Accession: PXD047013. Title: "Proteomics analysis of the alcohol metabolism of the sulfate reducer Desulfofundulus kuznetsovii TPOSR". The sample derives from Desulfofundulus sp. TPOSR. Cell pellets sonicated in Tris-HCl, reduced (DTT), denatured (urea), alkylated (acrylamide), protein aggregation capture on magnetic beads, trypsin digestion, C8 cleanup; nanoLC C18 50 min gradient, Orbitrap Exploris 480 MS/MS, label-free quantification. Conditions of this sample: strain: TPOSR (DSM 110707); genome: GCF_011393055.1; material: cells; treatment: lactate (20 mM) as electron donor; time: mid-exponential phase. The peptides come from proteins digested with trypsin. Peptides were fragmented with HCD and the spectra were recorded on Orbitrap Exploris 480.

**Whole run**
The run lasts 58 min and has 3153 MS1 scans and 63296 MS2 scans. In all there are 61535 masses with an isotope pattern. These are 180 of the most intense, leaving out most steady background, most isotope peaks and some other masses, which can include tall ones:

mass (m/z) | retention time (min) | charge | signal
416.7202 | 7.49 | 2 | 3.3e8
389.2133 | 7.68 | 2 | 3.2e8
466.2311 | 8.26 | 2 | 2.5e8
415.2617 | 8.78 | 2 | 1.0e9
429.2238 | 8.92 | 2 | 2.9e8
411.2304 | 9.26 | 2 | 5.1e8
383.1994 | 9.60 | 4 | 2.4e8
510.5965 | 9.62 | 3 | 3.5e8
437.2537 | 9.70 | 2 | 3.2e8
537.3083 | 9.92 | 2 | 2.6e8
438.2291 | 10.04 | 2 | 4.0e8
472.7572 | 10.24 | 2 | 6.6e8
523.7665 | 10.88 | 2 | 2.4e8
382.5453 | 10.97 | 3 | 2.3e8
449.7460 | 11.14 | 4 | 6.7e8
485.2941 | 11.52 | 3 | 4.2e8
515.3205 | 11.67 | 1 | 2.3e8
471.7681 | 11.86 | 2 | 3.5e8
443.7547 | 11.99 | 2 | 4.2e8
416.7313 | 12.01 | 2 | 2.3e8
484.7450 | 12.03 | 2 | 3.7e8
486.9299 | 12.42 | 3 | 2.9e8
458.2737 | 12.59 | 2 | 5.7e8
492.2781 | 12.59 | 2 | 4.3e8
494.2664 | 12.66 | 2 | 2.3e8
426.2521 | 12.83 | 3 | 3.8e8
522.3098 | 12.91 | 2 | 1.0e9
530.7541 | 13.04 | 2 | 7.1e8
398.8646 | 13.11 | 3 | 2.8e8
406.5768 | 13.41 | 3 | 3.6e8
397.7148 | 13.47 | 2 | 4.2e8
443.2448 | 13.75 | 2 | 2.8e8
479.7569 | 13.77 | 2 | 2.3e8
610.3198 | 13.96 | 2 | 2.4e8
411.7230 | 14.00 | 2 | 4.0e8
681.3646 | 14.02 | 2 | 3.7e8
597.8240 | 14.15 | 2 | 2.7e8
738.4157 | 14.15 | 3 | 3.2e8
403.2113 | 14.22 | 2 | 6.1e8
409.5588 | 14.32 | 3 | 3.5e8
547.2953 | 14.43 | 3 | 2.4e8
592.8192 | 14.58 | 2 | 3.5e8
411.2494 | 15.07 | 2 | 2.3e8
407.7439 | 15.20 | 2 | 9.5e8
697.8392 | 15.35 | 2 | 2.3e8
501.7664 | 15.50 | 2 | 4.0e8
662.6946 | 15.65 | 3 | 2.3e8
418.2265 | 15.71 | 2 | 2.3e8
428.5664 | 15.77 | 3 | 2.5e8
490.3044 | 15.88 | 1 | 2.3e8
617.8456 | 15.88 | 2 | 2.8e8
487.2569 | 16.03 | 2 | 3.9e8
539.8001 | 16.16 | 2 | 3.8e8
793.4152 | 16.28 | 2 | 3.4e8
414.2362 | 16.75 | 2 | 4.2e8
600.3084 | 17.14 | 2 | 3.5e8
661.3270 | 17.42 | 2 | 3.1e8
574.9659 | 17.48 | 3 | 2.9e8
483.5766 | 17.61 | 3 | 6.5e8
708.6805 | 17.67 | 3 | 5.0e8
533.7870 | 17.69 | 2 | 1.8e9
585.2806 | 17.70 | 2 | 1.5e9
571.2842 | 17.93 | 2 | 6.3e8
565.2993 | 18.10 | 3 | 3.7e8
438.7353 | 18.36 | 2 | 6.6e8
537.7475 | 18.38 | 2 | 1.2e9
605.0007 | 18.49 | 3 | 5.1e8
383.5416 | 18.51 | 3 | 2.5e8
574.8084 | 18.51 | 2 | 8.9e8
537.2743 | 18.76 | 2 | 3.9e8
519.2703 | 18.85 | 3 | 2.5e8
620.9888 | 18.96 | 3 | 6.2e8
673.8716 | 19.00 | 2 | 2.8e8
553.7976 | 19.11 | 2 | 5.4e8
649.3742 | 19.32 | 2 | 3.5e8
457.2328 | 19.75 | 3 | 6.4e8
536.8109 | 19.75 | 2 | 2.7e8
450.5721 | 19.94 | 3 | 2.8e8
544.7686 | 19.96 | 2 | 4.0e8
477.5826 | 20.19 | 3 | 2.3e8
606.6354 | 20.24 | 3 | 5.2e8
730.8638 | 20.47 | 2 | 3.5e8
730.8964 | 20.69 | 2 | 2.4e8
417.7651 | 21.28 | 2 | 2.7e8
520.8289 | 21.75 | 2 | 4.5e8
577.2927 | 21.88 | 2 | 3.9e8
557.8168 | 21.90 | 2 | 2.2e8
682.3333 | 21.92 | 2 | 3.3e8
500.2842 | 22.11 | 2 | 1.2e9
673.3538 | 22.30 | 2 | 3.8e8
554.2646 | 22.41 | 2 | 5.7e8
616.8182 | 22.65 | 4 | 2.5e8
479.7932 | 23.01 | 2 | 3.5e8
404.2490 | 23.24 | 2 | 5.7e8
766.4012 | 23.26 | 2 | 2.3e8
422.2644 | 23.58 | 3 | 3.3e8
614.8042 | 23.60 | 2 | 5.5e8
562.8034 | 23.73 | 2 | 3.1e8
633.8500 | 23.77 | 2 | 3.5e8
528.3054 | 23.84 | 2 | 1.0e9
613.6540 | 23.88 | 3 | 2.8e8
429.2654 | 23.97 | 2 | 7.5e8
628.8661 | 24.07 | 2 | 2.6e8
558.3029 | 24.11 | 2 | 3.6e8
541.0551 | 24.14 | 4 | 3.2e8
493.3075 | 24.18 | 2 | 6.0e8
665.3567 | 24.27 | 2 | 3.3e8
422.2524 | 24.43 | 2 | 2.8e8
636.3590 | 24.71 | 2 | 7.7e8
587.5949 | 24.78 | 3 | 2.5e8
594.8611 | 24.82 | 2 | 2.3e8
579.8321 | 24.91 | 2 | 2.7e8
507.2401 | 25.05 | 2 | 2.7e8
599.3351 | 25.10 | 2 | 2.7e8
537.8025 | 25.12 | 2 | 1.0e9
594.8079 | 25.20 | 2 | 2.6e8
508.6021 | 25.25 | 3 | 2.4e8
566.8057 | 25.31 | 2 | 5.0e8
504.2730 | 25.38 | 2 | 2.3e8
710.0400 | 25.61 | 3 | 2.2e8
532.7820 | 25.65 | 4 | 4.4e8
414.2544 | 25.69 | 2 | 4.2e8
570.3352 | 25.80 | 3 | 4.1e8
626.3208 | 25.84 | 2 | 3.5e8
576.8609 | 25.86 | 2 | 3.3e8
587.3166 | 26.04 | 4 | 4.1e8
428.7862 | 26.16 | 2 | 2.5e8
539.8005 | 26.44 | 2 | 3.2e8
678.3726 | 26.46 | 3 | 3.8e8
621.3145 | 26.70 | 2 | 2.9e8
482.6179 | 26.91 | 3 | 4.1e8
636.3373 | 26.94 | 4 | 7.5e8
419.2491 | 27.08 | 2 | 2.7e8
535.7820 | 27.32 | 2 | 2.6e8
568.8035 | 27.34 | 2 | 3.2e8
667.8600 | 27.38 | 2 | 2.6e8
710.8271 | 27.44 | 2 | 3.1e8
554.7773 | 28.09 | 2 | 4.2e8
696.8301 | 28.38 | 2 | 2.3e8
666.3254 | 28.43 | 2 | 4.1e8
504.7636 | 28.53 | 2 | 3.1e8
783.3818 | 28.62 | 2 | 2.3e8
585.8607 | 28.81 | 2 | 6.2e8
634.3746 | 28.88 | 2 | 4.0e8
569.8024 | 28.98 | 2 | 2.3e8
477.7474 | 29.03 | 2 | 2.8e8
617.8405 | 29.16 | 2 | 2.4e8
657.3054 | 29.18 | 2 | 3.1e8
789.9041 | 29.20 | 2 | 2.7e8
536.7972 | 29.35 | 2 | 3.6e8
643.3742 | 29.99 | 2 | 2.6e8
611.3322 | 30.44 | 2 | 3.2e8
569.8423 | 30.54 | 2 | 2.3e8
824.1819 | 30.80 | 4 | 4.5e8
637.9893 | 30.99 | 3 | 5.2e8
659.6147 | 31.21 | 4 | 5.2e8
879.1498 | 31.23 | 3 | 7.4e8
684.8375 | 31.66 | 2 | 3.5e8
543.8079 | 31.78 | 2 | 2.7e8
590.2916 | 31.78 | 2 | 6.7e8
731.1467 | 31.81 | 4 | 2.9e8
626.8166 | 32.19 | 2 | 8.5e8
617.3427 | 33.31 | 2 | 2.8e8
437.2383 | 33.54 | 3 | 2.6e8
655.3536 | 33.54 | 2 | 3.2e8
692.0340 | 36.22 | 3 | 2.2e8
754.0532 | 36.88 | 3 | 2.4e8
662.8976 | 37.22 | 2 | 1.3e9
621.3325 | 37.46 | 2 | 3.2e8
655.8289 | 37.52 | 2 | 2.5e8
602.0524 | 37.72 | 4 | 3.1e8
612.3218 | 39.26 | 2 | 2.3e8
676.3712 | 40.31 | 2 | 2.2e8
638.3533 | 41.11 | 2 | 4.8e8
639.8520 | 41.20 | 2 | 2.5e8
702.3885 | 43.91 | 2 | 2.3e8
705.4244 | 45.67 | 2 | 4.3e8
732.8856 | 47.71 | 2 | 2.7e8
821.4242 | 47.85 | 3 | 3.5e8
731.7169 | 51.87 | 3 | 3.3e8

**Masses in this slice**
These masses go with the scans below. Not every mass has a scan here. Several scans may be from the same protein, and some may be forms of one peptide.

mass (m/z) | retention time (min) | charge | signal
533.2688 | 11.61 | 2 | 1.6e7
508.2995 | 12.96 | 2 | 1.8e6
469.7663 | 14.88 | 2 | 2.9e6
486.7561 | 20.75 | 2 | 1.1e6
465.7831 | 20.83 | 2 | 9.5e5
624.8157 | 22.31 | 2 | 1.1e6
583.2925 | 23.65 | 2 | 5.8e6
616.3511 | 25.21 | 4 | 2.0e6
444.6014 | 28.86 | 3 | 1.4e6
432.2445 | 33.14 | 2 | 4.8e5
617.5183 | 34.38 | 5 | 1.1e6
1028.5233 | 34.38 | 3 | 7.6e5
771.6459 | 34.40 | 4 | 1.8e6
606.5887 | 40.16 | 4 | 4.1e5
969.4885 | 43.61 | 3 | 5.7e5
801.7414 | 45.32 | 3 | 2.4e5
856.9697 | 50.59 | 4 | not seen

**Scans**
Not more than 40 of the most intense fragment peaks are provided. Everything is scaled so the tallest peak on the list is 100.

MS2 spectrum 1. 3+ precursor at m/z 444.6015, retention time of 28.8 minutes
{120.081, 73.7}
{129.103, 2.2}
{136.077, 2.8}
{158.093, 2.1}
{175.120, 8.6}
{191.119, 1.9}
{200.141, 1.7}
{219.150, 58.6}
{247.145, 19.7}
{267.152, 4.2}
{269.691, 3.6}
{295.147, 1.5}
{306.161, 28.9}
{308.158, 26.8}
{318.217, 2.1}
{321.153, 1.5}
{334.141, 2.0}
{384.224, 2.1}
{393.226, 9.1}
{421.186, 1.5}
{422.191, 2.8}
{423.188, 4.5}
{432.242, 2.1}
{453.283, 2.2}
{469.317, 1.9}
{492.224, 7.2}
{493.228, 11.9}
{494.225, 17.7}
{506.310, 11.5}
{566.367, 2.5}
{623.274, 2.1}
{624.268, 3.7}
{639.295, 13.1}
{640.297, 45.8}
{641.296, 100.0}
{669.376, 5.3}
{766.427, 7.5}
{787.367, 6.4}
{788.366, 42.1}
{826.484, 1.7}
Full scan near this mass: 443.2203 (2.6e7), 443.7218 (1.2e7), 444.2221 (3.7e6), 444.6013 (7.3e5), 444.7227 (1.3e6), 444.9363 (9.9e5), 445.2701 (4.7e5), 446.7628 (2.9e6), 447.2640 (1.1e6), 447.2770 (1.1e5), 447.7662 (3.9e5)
Potential peptides:
- IKNLPPYLFAR: very high
Protein: a variant or close relative of LL-diaminopimelate aminotransferase (dapL, A0A1M6BR64, Desulfofundulus thermosubterraneus)
Peak annotations: 120.081 Imm-F; 136.077 Imm-Y; 158.093 y1-NH3+; 175.120 y1+; 393.226 y3+; 432.242 y7++; 453.283 internal KNLP; 469.317 b4+; 506.310 y4+; 566.367 b5+; 669.376 y5+; 766.427 y6+; 826.484 b7+

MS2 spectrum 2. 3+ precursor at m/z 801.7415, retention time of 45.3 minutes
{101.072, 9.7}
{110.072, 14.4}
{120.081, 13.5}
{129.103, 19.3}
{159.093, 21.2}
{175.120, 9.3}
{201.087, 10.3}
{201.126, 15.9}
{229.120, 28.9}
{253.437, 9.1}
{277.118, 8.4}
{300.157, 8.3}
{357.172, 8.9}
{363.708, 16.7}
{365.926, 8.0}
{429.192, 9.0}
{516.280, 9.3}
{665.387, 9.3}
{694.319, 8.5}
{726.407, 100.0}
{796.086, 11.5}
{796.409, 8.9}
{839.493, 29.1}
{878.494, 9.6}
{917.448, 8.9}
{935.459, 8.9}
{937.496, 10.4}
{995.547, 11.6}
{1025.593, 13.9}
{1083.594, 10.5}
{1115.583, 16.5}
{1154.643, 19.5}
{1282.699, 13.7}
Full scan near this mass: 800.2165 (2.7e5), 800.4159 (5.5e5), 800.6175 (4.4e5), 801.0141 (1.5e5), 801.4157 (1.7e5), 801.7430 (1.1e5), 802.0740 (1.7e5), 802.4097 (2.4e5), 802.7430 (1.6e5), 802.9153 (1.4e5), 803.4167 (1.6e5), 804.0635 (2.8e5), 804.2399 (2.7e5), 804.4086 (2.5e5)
Potential peptides:
- LDAETYEIWQESVLPLGFHR: very high
Protein: Chromosomal replication initiator protein DnaA (dnaA, A0A1M6D235, Desulfofundulus thermosubterraneus)
Peak annotations: 101.072 Imm-Q; 110.072 Imm-H; 120.081 Imm-F; 159.093 Imm-W; 175.120 y1+; 201.087 internal AE; 201.126 a2+; 229.120 b2+; 300.157 b3+; 363.708 y6++; 726.407 y6+; 839.493 y7+; 937.496 y15++; 1025.593 y9+; 1154.643 y10+; 1282.699 y11+

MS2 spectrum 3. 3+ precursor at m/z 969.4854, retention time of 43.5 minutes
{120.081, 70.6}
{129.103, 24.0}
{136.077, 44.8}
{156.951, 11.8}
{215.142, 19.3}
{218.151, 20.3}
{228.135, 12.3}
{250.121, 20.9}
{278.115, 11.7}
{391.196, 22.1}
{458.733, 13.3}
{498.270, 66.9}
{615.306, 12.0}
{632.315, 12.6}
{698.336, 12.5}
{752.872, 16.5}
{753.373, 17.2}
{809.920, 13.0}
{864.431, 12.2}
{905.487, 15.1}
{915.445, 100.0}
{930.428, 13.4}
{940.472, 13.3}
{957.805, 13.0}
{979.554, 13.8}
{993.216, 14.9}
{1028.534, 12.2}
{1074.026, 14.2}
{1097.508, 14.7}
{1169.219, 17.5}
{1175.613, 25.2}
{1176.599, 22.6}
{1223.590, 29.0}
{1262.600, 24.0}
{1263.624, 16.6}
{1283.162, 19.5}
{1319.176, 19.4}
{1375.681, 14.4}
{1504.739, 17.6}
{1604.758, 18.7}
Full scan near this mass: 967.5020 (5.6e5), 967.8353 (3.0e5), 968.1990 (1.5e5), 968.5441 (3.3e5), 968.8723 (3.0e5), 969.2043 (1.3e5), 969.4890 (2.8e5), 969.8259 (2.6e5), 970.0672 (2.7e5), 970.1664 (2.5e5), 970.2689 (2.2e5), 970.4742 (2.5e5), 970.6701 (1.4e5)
Potential peptides:
- NYLQEITRDEIEVQFLPAEEVNEK: high
Protein: Chromosomal replication initiator protein DnaA (dnaA, A0A1M6D235, Desulfofundulus thermosubterraneus)
Peak annotations: 120.081 Imm-F; 129.103 y1-H2O+; 136.077 Imm-Y; 215.142 internal IT; 228.135 internal VQ; 250.121 a2+; 278.115 b2+; 391.196 b3+; 752.872 b12++; 753.373 b12++ M+1; 915.445 y8+; 1028.534 y9+; 1175.613 y10+; 1262.600 b10+; 1375.681 b11+; 1504.739 b12+

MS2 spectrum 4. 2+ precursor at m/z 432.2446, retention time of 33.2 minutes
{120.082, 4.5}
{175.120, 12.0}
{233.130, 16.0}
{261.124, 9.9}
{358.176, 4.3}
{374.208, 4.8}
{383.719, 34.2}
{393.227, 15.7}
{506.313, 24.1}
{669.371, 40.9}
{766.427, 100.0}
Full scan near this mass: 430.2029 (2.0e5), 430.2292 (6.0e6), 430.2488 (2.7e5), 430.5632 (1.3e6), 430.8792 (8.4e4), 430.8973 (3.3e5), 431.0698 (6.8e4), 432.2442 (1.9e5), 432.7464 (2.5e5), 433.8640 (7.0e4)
Relative to scan 1, this peptide measures about 468.31 Da lighter. Recurring here: scan 1's y1+, y3+, y4+, y5+ and y6+. Shifted by that mass: that scan's b7+ to 358.176 (b3+ here).
Potential peptides:
- PPYLFAR: very high
Protein: LL-diaminopimelate aminotransferase (dapL, A0A1M6BR64, Desulfofundulus thermosubterraneus)
Peak annotations: 120.082 Imm-F; 175.120 y1+; 233.130 internal PY-CO; 261.124 internal PY; 358.176 b3+; 374.208 internal PYL; 383.719 y6++; 393.227 y3+; 506.313 y4+; 669.371 y5+; 766.427 y6+

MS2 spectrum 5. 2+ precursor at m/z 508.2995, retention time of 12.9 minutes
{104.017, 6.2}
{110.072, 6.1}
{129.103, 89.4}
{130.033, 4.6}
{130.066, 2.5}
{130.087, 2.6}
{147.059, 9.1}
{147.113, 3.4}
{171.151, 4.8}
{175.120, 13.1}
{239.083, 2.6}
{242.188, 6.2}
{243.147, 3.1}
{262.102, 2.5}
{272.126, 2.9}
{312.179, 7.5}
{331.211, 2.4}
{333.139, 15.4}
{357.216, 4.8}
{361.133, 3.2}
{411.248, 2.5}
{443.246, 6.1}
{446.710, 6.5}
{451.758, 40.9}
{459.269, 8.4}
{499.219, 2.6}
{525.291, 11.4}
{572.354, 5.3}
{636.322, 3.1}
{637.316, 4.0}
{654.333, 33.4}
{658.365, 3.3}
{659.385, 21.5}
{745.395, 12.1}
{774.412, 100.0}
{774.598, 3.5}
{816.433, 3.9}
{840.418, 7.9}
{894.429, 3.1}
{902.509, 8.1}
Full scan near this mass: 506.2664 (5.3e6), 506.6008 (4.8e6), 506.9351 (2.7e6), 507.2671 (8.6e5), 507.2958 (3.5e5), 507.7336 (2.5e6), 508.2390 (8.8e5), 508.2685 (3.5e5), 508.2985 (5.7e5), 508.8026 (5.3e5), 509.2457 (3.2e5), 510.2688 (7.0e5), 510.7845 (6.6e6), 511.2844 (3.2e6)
Potential peptides:
- IKDSLQVGR: very high
Protein: Selenium metabolism protein YedF (SAMN02745219_00059, A0A1M6A913, Desulfofundulus thermosubterraneus)
Peak annotations: 175.120 y1+; 242.188 b2+; 331.211 y3+; 357.216 b3+; 443.246 y8-NH3++; 451.758 y8++; 459.269 y4+; 572.354 y5+; 659.385 y6+; 774.412 y7+; 902.509 y8+

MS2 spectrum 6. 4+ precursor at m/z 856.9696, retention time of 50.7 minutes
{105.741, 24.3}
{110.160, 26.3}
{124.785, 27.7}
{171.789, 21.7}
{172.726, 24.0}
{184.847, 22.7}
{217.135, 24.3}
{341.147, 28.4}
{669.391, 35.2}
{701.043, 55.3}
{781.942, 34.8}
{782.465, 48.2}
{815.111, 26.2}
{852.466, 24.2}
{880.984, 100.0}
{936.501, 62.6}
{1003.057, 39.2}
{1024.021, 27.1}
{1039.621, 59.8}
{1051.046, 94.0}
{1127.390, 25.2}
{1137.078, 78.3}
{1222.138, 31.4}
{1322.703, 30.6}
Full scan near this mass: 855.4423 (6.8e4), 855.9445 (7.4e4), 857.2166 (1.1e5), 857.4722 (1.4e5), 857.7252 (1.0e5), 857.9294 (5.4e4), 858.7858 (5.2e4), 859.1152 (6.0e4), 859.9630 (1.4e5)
Potential peptides:
- KAAGIDIISLGIGDPDQPTPDHIIEELIKEAR: high
Protein: LL-diaminopimelate aminotransferase (dapL, A0A1M6BR64, Desulfofundulus thermosubterraneus)
Peak annotations: 341.147 internal PDQ; 669.391 b7+; 701.043 y18+++; 781.942 y13++; 782.465 b8+; 852.466 p-H2O++++; 880.984 y15++; 936.501 y16-NH3++; 1039.621 b11+; 1051.046 y18++; 1137.078 y20++; 1222.138 y22++

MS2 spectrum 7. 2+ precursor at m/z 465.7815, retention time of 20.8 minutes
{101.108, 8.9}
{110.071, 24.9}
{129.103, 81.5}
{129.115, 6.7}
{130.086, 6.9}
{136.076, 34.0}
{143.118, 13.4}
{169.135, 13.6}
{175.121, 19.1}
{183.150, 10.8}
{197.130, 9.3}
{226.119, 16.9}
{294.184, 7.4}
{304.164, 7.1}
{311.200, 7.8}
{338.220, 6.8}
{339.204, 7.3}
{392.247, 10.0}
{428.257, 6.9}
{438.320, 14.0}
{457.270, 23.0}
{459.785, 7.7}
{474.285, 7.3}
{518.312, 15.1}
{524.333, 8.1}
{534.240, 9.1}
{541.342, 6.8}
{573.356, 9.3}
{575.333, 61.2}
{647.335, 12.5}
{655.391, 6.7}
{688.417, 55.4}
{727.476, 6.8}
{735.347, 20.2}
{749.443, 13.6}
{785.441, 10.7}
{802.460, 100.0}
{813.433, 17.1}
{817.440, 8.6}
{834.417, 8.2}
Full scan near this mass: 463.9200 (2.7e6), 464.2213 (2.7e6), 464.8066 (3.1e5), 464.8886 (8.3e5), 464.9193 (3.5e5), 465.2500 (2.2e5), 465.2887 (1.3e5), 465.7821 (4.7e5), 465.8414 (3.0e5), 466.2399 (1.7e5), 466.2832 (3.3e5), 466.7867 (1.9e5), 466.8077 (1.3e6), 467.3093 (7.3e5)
Potential peptides:
- KNLGPVRF: high
Protein: LL-diaminopimelate aminotransferase (dapL, A0A1M6BR64, Desulfofundulus thermosubterraneus)
Peak annotations: 101.108 a1+; 129.115 Imm-R; 169.135 internal PV-CO; 197.130 internal PV; 226.119 b2-NH3+; 338.220 b3-H2O+; 339.204 b3-NH3+; 457.270 p-NH3++; 518.312 y4+; 575.333 y5+; 688.417 y6+; 785.441 y7-NH3+; 802.460 y7+

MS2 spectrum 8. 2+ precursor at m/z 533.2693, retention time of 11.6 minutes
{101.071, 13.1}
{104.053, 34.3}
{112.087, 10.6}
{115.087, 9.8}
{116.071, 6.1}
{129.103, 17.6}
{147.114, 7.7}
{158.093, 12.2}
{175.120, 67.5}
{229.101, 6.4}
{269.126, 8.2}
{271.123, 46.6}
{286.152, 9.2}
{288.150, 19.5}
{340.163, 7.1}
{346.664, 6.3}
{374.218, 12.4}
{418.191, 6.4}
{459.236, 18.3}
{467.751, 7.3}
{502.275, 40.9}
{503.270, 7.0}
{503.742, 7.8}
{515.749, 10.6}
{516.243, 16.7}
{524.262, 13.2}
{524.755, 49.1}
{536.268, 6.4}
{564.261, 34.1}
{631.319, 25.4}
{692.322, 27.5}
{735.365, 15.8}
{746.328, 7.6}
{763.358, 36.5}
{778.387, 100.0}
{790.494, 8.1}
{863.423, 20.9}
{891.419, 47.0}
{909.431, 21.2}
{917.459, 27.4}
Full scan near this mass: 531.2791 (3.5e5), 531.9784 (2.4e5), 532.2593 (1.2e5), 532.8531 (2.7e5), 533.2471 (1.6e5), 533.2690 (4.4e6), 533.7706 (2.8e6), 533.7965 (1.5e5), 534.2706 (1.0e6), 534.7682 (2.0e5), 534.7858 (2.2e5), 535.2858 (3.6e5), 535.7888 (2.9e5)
Potential peptides:
- MRFEQAQR: very high
Protein: LL-diaminopimelate aminotransferase (dapL, A0A1M6BR64, Desulfofundulus thermosubterraneus)
Peak annotations: 101.071 Imm-Q; 104.053 Imm-M; 112.087 Imm-R-NH3; 158.093 y1-NH3+; 175.120 y1+; 271.123 b2-NH3+; 286.152 y2-NH3+; 288.150 b2+; 346.664 b5++; 374.218 y3+; 418.191 b3-NH3+; 459.236 y7-NH3++; 467.751 y7++; 502.275 y4+; 524.262 p-H2O++; 524.755 p-NH3++; 536.268 a4+; 564.261 b4+; 631.319 y5+; 692.322 b5+; 735.365 a6+; 746.328 b6-NH3+; 763.358 b6+; 778.387 y6+; 863.423 a7+; 891.419 b7+; 917.459 y7-NH3+

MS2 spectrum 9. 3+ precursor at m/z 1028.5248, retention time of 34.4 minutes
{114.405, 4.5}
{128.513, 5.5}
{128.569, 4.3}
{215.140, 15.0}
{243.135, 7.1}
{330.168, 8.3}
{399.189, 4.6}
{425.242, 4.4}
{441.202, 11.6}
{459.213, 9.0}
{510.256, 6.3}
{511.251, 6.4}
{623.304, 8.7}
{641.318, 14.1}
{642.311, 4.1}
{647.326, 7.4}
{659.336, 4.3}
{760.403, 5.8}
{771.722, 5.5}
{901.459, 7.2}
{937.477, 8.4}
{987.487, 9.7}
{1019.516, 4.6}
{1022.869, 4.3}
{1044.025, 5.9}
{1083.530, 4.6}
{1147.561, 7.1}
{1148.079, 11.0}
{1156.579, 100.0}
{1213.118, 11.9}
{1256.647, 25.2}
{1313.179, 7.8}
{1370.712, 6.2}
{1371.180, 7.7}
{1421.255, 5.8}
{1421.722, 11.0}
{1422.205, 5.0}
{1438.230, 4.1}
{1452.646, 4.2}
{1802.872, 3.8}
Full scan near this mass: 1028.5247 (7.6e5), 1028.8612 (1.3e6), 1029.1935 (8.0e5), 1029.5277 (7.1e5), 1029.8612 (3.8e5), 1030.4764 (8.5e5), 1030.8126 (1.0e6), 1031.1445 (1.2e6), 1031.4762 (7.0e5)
Potential peptides:
- ELTDLSLPQIGDAFGGRDHTTVLHAYEK: high
Protein: Chromosomal replication initiator protein DnaA (dnaA, A0A1M6D235, Desulfofundulus thermosubterraneus)
Peak annotations: 215.140 a2+; 243.135 b2+; 330.168 internal LTD; 441.202 b4-H2O+; 459.213 b4+; 510.256 y4+; 511.251 internal PQIGD; 641.318 b6-H2O+; 647.326 y5+; 659.336 b6+; 760.403 y6+; 901.459 y16++; 987.487 y18++; 1022.869 p-NH3+++; 1044.025 y19++; 1147.561 y21-H2O++; 1148.079 y21-NH3++; 1156.579 y21++; 1213.118 y22++; 1256.647 y23++; 1313.179 y24++; 1370.712 y25++

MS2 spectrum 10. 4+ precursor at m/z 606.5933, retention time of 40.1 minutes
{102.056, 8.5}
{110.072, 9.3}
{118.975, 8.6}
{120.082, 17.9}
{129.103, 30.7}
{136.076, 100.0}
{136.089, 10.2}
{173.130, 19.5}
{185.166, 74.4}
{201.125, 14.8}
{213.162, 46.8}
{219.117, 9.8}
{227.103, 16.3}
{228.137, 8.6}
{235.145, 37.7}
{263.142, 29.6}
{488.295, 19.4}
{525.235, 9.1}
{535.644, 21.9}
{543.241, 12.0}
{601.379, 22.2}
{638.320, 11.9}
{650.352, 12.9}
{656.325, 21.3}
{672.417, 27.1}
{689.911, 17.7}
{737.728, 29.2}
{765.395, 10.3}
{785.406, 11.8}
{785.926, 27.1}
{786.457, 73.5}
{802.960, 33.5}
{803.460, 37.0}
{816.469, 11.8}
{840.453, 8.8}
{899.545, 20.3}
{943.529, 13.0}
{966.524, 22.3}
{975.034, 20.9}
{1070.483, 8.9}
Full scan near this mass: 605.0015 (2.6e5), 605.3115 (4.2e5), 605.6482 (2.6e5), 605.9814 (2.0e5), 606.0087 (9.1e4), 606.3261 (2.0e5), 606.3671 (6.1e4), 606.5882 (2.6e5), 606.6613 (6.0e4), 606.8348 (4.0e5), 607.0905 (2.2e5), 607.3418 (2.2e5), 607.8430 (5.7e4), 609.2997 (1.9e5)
Potential peptides:
- IVYVTSEKFTNELINAIANKR: high
Protein: Chromosomal replication initiator protein DnaA (dnaA, A0A1M6D235, Desulfofundulus thermosubterraneus)
Peak annotations: 102.056 Imm-E; 120.082 Imm-F; 136.076 Imm-Y; 173.130 internal VT-CO; 185.166 a2+; 201.125 internal VT; 213.162 b2+; 228.137 internal IN; 235.145 internal VY-CO; 263.142 internal VY; 488.295 y4+; 601.379 y5+; 650.352 y17+++; 672.417 y6+; 737.728 y19+++; 786.457 y7+; 816.469 y14++; 899.545 y8+; 966.524 y17-NH3++; 975.034 y17++

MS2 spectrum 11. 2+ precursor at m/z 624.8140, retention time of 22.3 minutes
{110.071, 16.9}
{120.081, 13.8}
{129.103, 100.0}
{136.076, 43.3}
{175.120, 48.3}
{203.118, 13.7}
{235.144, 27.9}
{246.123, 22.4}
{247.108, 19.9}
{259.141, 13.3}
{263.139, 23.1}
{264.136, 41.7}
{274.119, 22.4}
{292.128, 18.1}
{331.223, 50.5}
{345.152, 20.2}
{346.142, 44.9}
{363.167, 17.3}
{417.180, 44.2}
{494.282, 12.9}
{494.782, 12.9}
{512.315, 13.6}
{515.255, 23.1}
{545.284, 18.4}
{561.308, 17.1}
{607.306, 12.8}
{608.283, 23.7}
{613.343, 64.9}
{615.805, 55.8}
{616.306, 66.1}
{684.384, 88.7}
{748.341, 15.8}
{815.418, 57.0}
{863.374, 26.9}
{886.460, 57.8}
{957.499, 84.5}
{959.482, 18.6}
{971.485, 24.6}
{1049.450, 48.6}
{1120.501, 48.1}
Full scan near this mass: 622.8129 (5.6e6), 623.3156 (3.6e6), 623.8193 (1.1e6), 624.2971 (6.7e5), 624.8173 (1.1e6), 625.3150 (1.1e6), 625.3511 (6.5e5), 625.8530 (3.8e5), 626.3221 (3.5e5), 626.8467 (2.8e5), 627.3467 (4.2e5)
Potential peptides:
- QYAAMAGLNGPR: very high
Protein: LL-diaminopimelate aminotransferase (dapL, A0A1M6BR64, Desulfofundulus thermosubterraneus)
Peak annotations: 136.076 Imm-Y; 175.120 y1+; 264.136 a2+; 274.119 b2-H2O+; 292.128 b2+; 345.152 b3-H2O+; 346.142 b3-NH3+; 363.167 b3+; 417.180 b4-NH3+; 613.343 y6+; 615.805 p-H2O++; 616.306 p-NH3++; 684.384 y7+; 815.418 y8+; 886.460 y9+; 957.499 y10+

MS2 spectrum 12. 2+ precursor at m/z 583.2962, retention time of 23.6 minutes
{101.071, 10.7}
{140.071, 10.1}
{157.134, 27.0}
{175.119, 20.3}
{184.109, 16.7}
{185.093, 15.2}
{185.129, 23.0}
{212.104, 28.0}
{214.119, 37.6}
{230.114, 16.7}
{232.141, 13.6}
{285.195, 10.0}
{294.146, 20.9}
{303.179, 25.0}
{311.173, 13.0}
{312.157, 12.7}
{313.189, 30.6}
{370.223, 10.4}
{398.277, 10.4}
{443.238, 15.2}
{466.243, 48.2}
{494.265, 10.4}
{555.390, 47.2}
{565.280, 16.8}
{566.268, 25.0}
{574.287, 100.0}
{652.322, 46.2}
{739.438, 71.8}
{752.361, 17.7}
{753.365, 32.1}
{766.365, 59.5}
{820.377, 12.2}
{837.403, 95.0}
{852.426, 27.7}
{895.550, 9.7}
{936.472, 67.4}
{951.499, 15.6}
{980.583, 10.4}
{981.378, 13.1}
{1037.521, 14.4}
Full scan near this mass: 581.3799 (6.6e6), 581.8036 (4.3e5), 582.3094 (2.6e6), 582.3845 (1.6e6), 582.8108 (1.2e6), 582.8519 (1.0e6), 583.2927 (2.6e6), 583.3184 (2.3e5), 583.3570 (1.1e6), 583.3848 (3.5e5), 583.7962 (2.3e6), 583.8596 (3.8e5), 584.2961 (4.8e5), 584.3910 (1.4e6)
Potential peptides:
- QTVANWYAGR: very high
Protein: LL-diaminopimelate aminotransferase (dapL, A0A1M6BR64, Desulfofundulus thermosubterraneus)
Peak annotations: 101.071 a1+; 175.119 y1+; 212.104 b2-H2O+; 230.114 b2+; 232.141 y2+; 303.179 y3+; 311.173 b3-H2O+; 312.157 b3-NH3+; 466.243 y4+; 574.287 p-H2O++; 652.322 y5+; 766.365 y6+; 820.377 y7-NH3+; 837.403 y7+; 936.472 y8+; 1037.521 y9+

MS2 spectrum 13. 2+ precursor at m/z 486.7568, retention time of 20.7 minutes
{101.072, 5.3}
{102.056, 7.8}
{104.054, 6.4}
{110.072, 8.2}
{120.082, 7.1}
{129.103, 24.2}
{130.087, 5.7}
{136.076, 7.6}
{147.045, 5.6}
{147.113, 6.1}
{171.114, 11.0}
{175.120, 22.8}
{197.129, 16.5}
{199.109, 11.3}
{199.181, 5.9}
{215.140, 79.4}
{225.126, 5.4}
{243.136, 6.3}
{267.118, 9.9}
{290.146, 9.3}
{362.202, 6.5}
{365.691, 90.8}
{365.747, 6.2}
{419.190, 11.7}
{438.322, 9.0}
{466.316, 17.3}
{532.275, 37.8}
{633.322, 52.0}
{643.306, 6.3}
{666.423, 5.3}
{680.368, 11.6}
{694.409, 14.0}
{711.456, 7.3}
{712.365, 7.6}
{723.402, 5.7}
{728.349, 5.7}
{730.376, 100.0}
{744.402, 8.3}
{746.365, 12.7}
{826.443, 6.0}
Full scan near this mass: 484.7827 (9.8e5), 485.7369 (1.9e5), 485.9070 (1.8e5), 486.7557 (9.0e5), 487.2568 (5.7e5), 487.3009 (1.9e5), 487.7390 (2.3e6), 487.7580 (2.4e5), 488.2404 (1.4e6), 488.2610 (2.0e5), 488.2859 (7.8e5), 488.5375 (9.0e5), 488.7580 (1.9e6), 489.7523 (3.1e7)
Potential peptides:
- EIPTLEDR: very high
Protein: Chromosomal replication initiator protein DnaA (dnaA, A0A1M6D235, Desulfofundulus thermosubterraneus)
Peak annotations: 102.056 a1+; 171.114 internal PT-CO; 175.120 y1+; 199.109 internal PT; 215.140 a2+; 225.126 b2-H2O+; 243.136 b2+; 290.146 y2+; 365.691 y6++; 419.190 y3+; 532.275 y4+; 633.322 y5+; 712.365 y6-H2O+; 730.376 y6+

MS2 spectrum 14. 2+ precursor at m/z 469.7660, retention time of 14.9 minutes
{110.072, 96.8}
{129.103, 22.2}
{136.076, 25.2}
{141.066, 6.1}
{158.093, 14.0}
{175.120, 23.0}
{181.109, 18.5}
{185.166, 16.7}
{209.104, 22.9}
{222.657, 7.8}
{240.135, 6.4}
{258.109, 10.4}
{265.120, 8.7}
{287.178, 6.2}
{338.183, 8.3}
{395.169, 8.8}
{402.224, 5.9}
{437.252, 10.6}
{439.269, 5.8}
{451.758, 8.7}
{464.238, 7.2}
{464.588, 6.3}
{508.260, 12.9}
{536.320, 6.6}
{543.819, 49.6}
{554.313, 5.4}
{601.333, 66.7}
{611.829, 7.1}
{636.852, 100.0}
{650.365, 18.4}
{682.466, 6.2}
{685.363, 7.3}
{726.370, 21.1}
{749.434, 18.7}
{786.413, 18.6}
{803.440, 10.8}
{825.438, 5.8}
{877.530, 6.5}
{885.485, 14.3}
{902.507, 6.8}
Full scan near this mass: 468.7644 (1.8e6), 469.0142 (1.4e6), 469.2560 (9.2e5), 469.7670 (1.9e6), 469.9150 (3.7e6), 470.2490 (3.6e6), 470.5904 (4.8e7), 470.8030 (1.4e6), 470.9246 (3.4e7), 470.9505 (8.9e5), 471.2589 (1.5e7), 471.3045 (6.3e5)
Potential peptides:
- IVYVTSEK: high
Protein: Chromosomal replication initiator protein DnaA (dnaA, A0A1M6D235, Desulfofundulus thermosubterraneus)
Peak annotations: 129.103 y1-H2O+; 136.076 Imm-Y; 185.166 a2+; 464.238 y4+; 726.370 y6+; 825.438 y7+

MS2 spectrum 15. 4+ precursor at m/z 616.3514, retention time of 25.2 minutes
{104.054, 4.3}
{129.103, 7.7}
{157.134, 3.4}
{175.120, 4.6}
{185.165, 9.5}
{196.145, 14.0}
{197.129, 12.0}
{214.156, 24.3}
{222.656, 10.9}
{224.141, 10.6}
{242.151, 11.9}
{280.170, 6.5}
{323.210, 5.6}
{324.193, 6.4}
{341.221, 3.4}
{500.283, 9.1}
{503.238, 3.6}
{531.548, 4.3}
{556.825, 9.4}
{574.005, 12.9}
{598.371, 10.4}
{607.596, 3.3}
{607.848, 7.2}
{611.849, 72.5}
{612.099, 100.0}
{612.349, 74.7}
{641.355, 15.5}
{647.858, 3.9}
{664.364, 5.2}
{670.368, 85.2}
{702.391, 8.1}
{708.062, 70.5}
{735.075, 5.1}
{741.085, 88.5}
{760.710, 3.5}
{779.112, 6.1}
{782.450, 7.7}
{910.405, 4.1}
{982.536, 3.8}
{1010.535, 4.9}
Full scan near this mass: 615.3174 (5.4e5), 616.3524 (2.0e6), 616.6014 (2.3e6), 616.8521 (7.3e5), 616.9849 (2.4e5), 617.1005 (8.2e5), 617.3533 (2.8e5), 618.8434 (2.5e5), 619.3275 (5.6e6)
Potential peptides:
- QIVISSDRPPKEIPTLEDRLR: very high
Protein: Chromosomal replication initiator protein DnaA (dnaA, A0A1M6D235, Desulfofundulus thermosubterraneus)
Peak annotations: 175.120 y1+; 214.156 a2+; 222.656 y3++; 224.141 b2-H2O+; 242.151 b2+; 280.170 y4++; 323.210 b3-H2O+; 324.193 b3-NH3+; 341.221 b3+; 500.283 y8++; 556.825 y9++; 574.005 y14+++; 611.849 p-H2O++++; 612.099 p-NH3++++; 612.349 y15+++; 641.355 y16+++; 670.368 y17+++; 708.062 y18+++; 741.085 y19+++; 782.450 y13++; 982.536 y8-NH3+

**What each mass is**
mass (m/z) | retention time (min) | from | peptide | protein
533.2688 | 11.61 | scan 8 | MRFEQAQR | dapL
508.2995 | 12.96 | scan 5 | IKDSLQVGR | Selenium metabolism protein YedF (A0A1M6A913)
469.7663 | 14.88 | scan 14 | IVYVTSEK | dnaA
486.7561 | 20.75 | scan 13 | EIPTLEDR | dnaA
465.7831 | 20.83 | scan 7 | KNLGPVRF | dapL
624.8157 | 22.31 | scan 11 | QYAAMAGLNGPR | dapL
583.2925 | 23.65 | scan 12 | QTVANWYAGR | dapL
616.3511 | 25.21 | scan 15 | QIVISSDRPPKEIPTLEDRLR | dnaA
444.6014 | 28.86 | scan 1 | IKNLPPYLFAR | a variant or close relative of dapL
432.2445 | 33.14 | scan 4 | PPYLFAR | dapL
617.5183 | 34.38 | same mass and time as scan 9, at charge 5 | ELTDLSLPQIGDAFGGRDHTTVLHAYEK | dnaA
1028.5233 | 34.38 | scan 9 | ELTDLSLPQIGDAFGGRDHTTVLHAYEK | dnaA
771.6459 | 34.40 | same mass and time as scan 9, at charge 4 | ELTDLSLPQIGDAFGGRDHTTVLHAYEK | dnaA
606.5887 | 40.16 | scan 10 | IVYVTSEKFTNELINAIANKR | dnaA
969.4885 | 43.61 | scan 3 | NYLQEITRDEIEVQFLPAEEVNEK | dnaA
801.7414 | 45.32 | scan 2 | LDAETYEIWQESVLPLGFHR | dnaA
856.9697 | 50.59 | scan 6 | KAAGIDIISLGIGDPDQPTPDHIIEELIKEAR | dapL

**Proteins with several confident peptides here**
- Scans 1, 4, 6, 7, 8, 11 and 12: 7 peptides of LL-diaminopimelate aminotransferase (dapL, A0A1M6BR64, Desulfofundulus thermosubterraneus) or of its close relatives.
- Scans 2, 3, 9, 10, 13, 14 and 15: 7 peptides of Chromosomal replication initiator protein DnaA (dnaA, A0A1M6D235, Desulfofundulus thermosubterraneus). These scans cover residues 21-40, 66-89, 174-194, 239-259 and 393-420 of its 446 residues.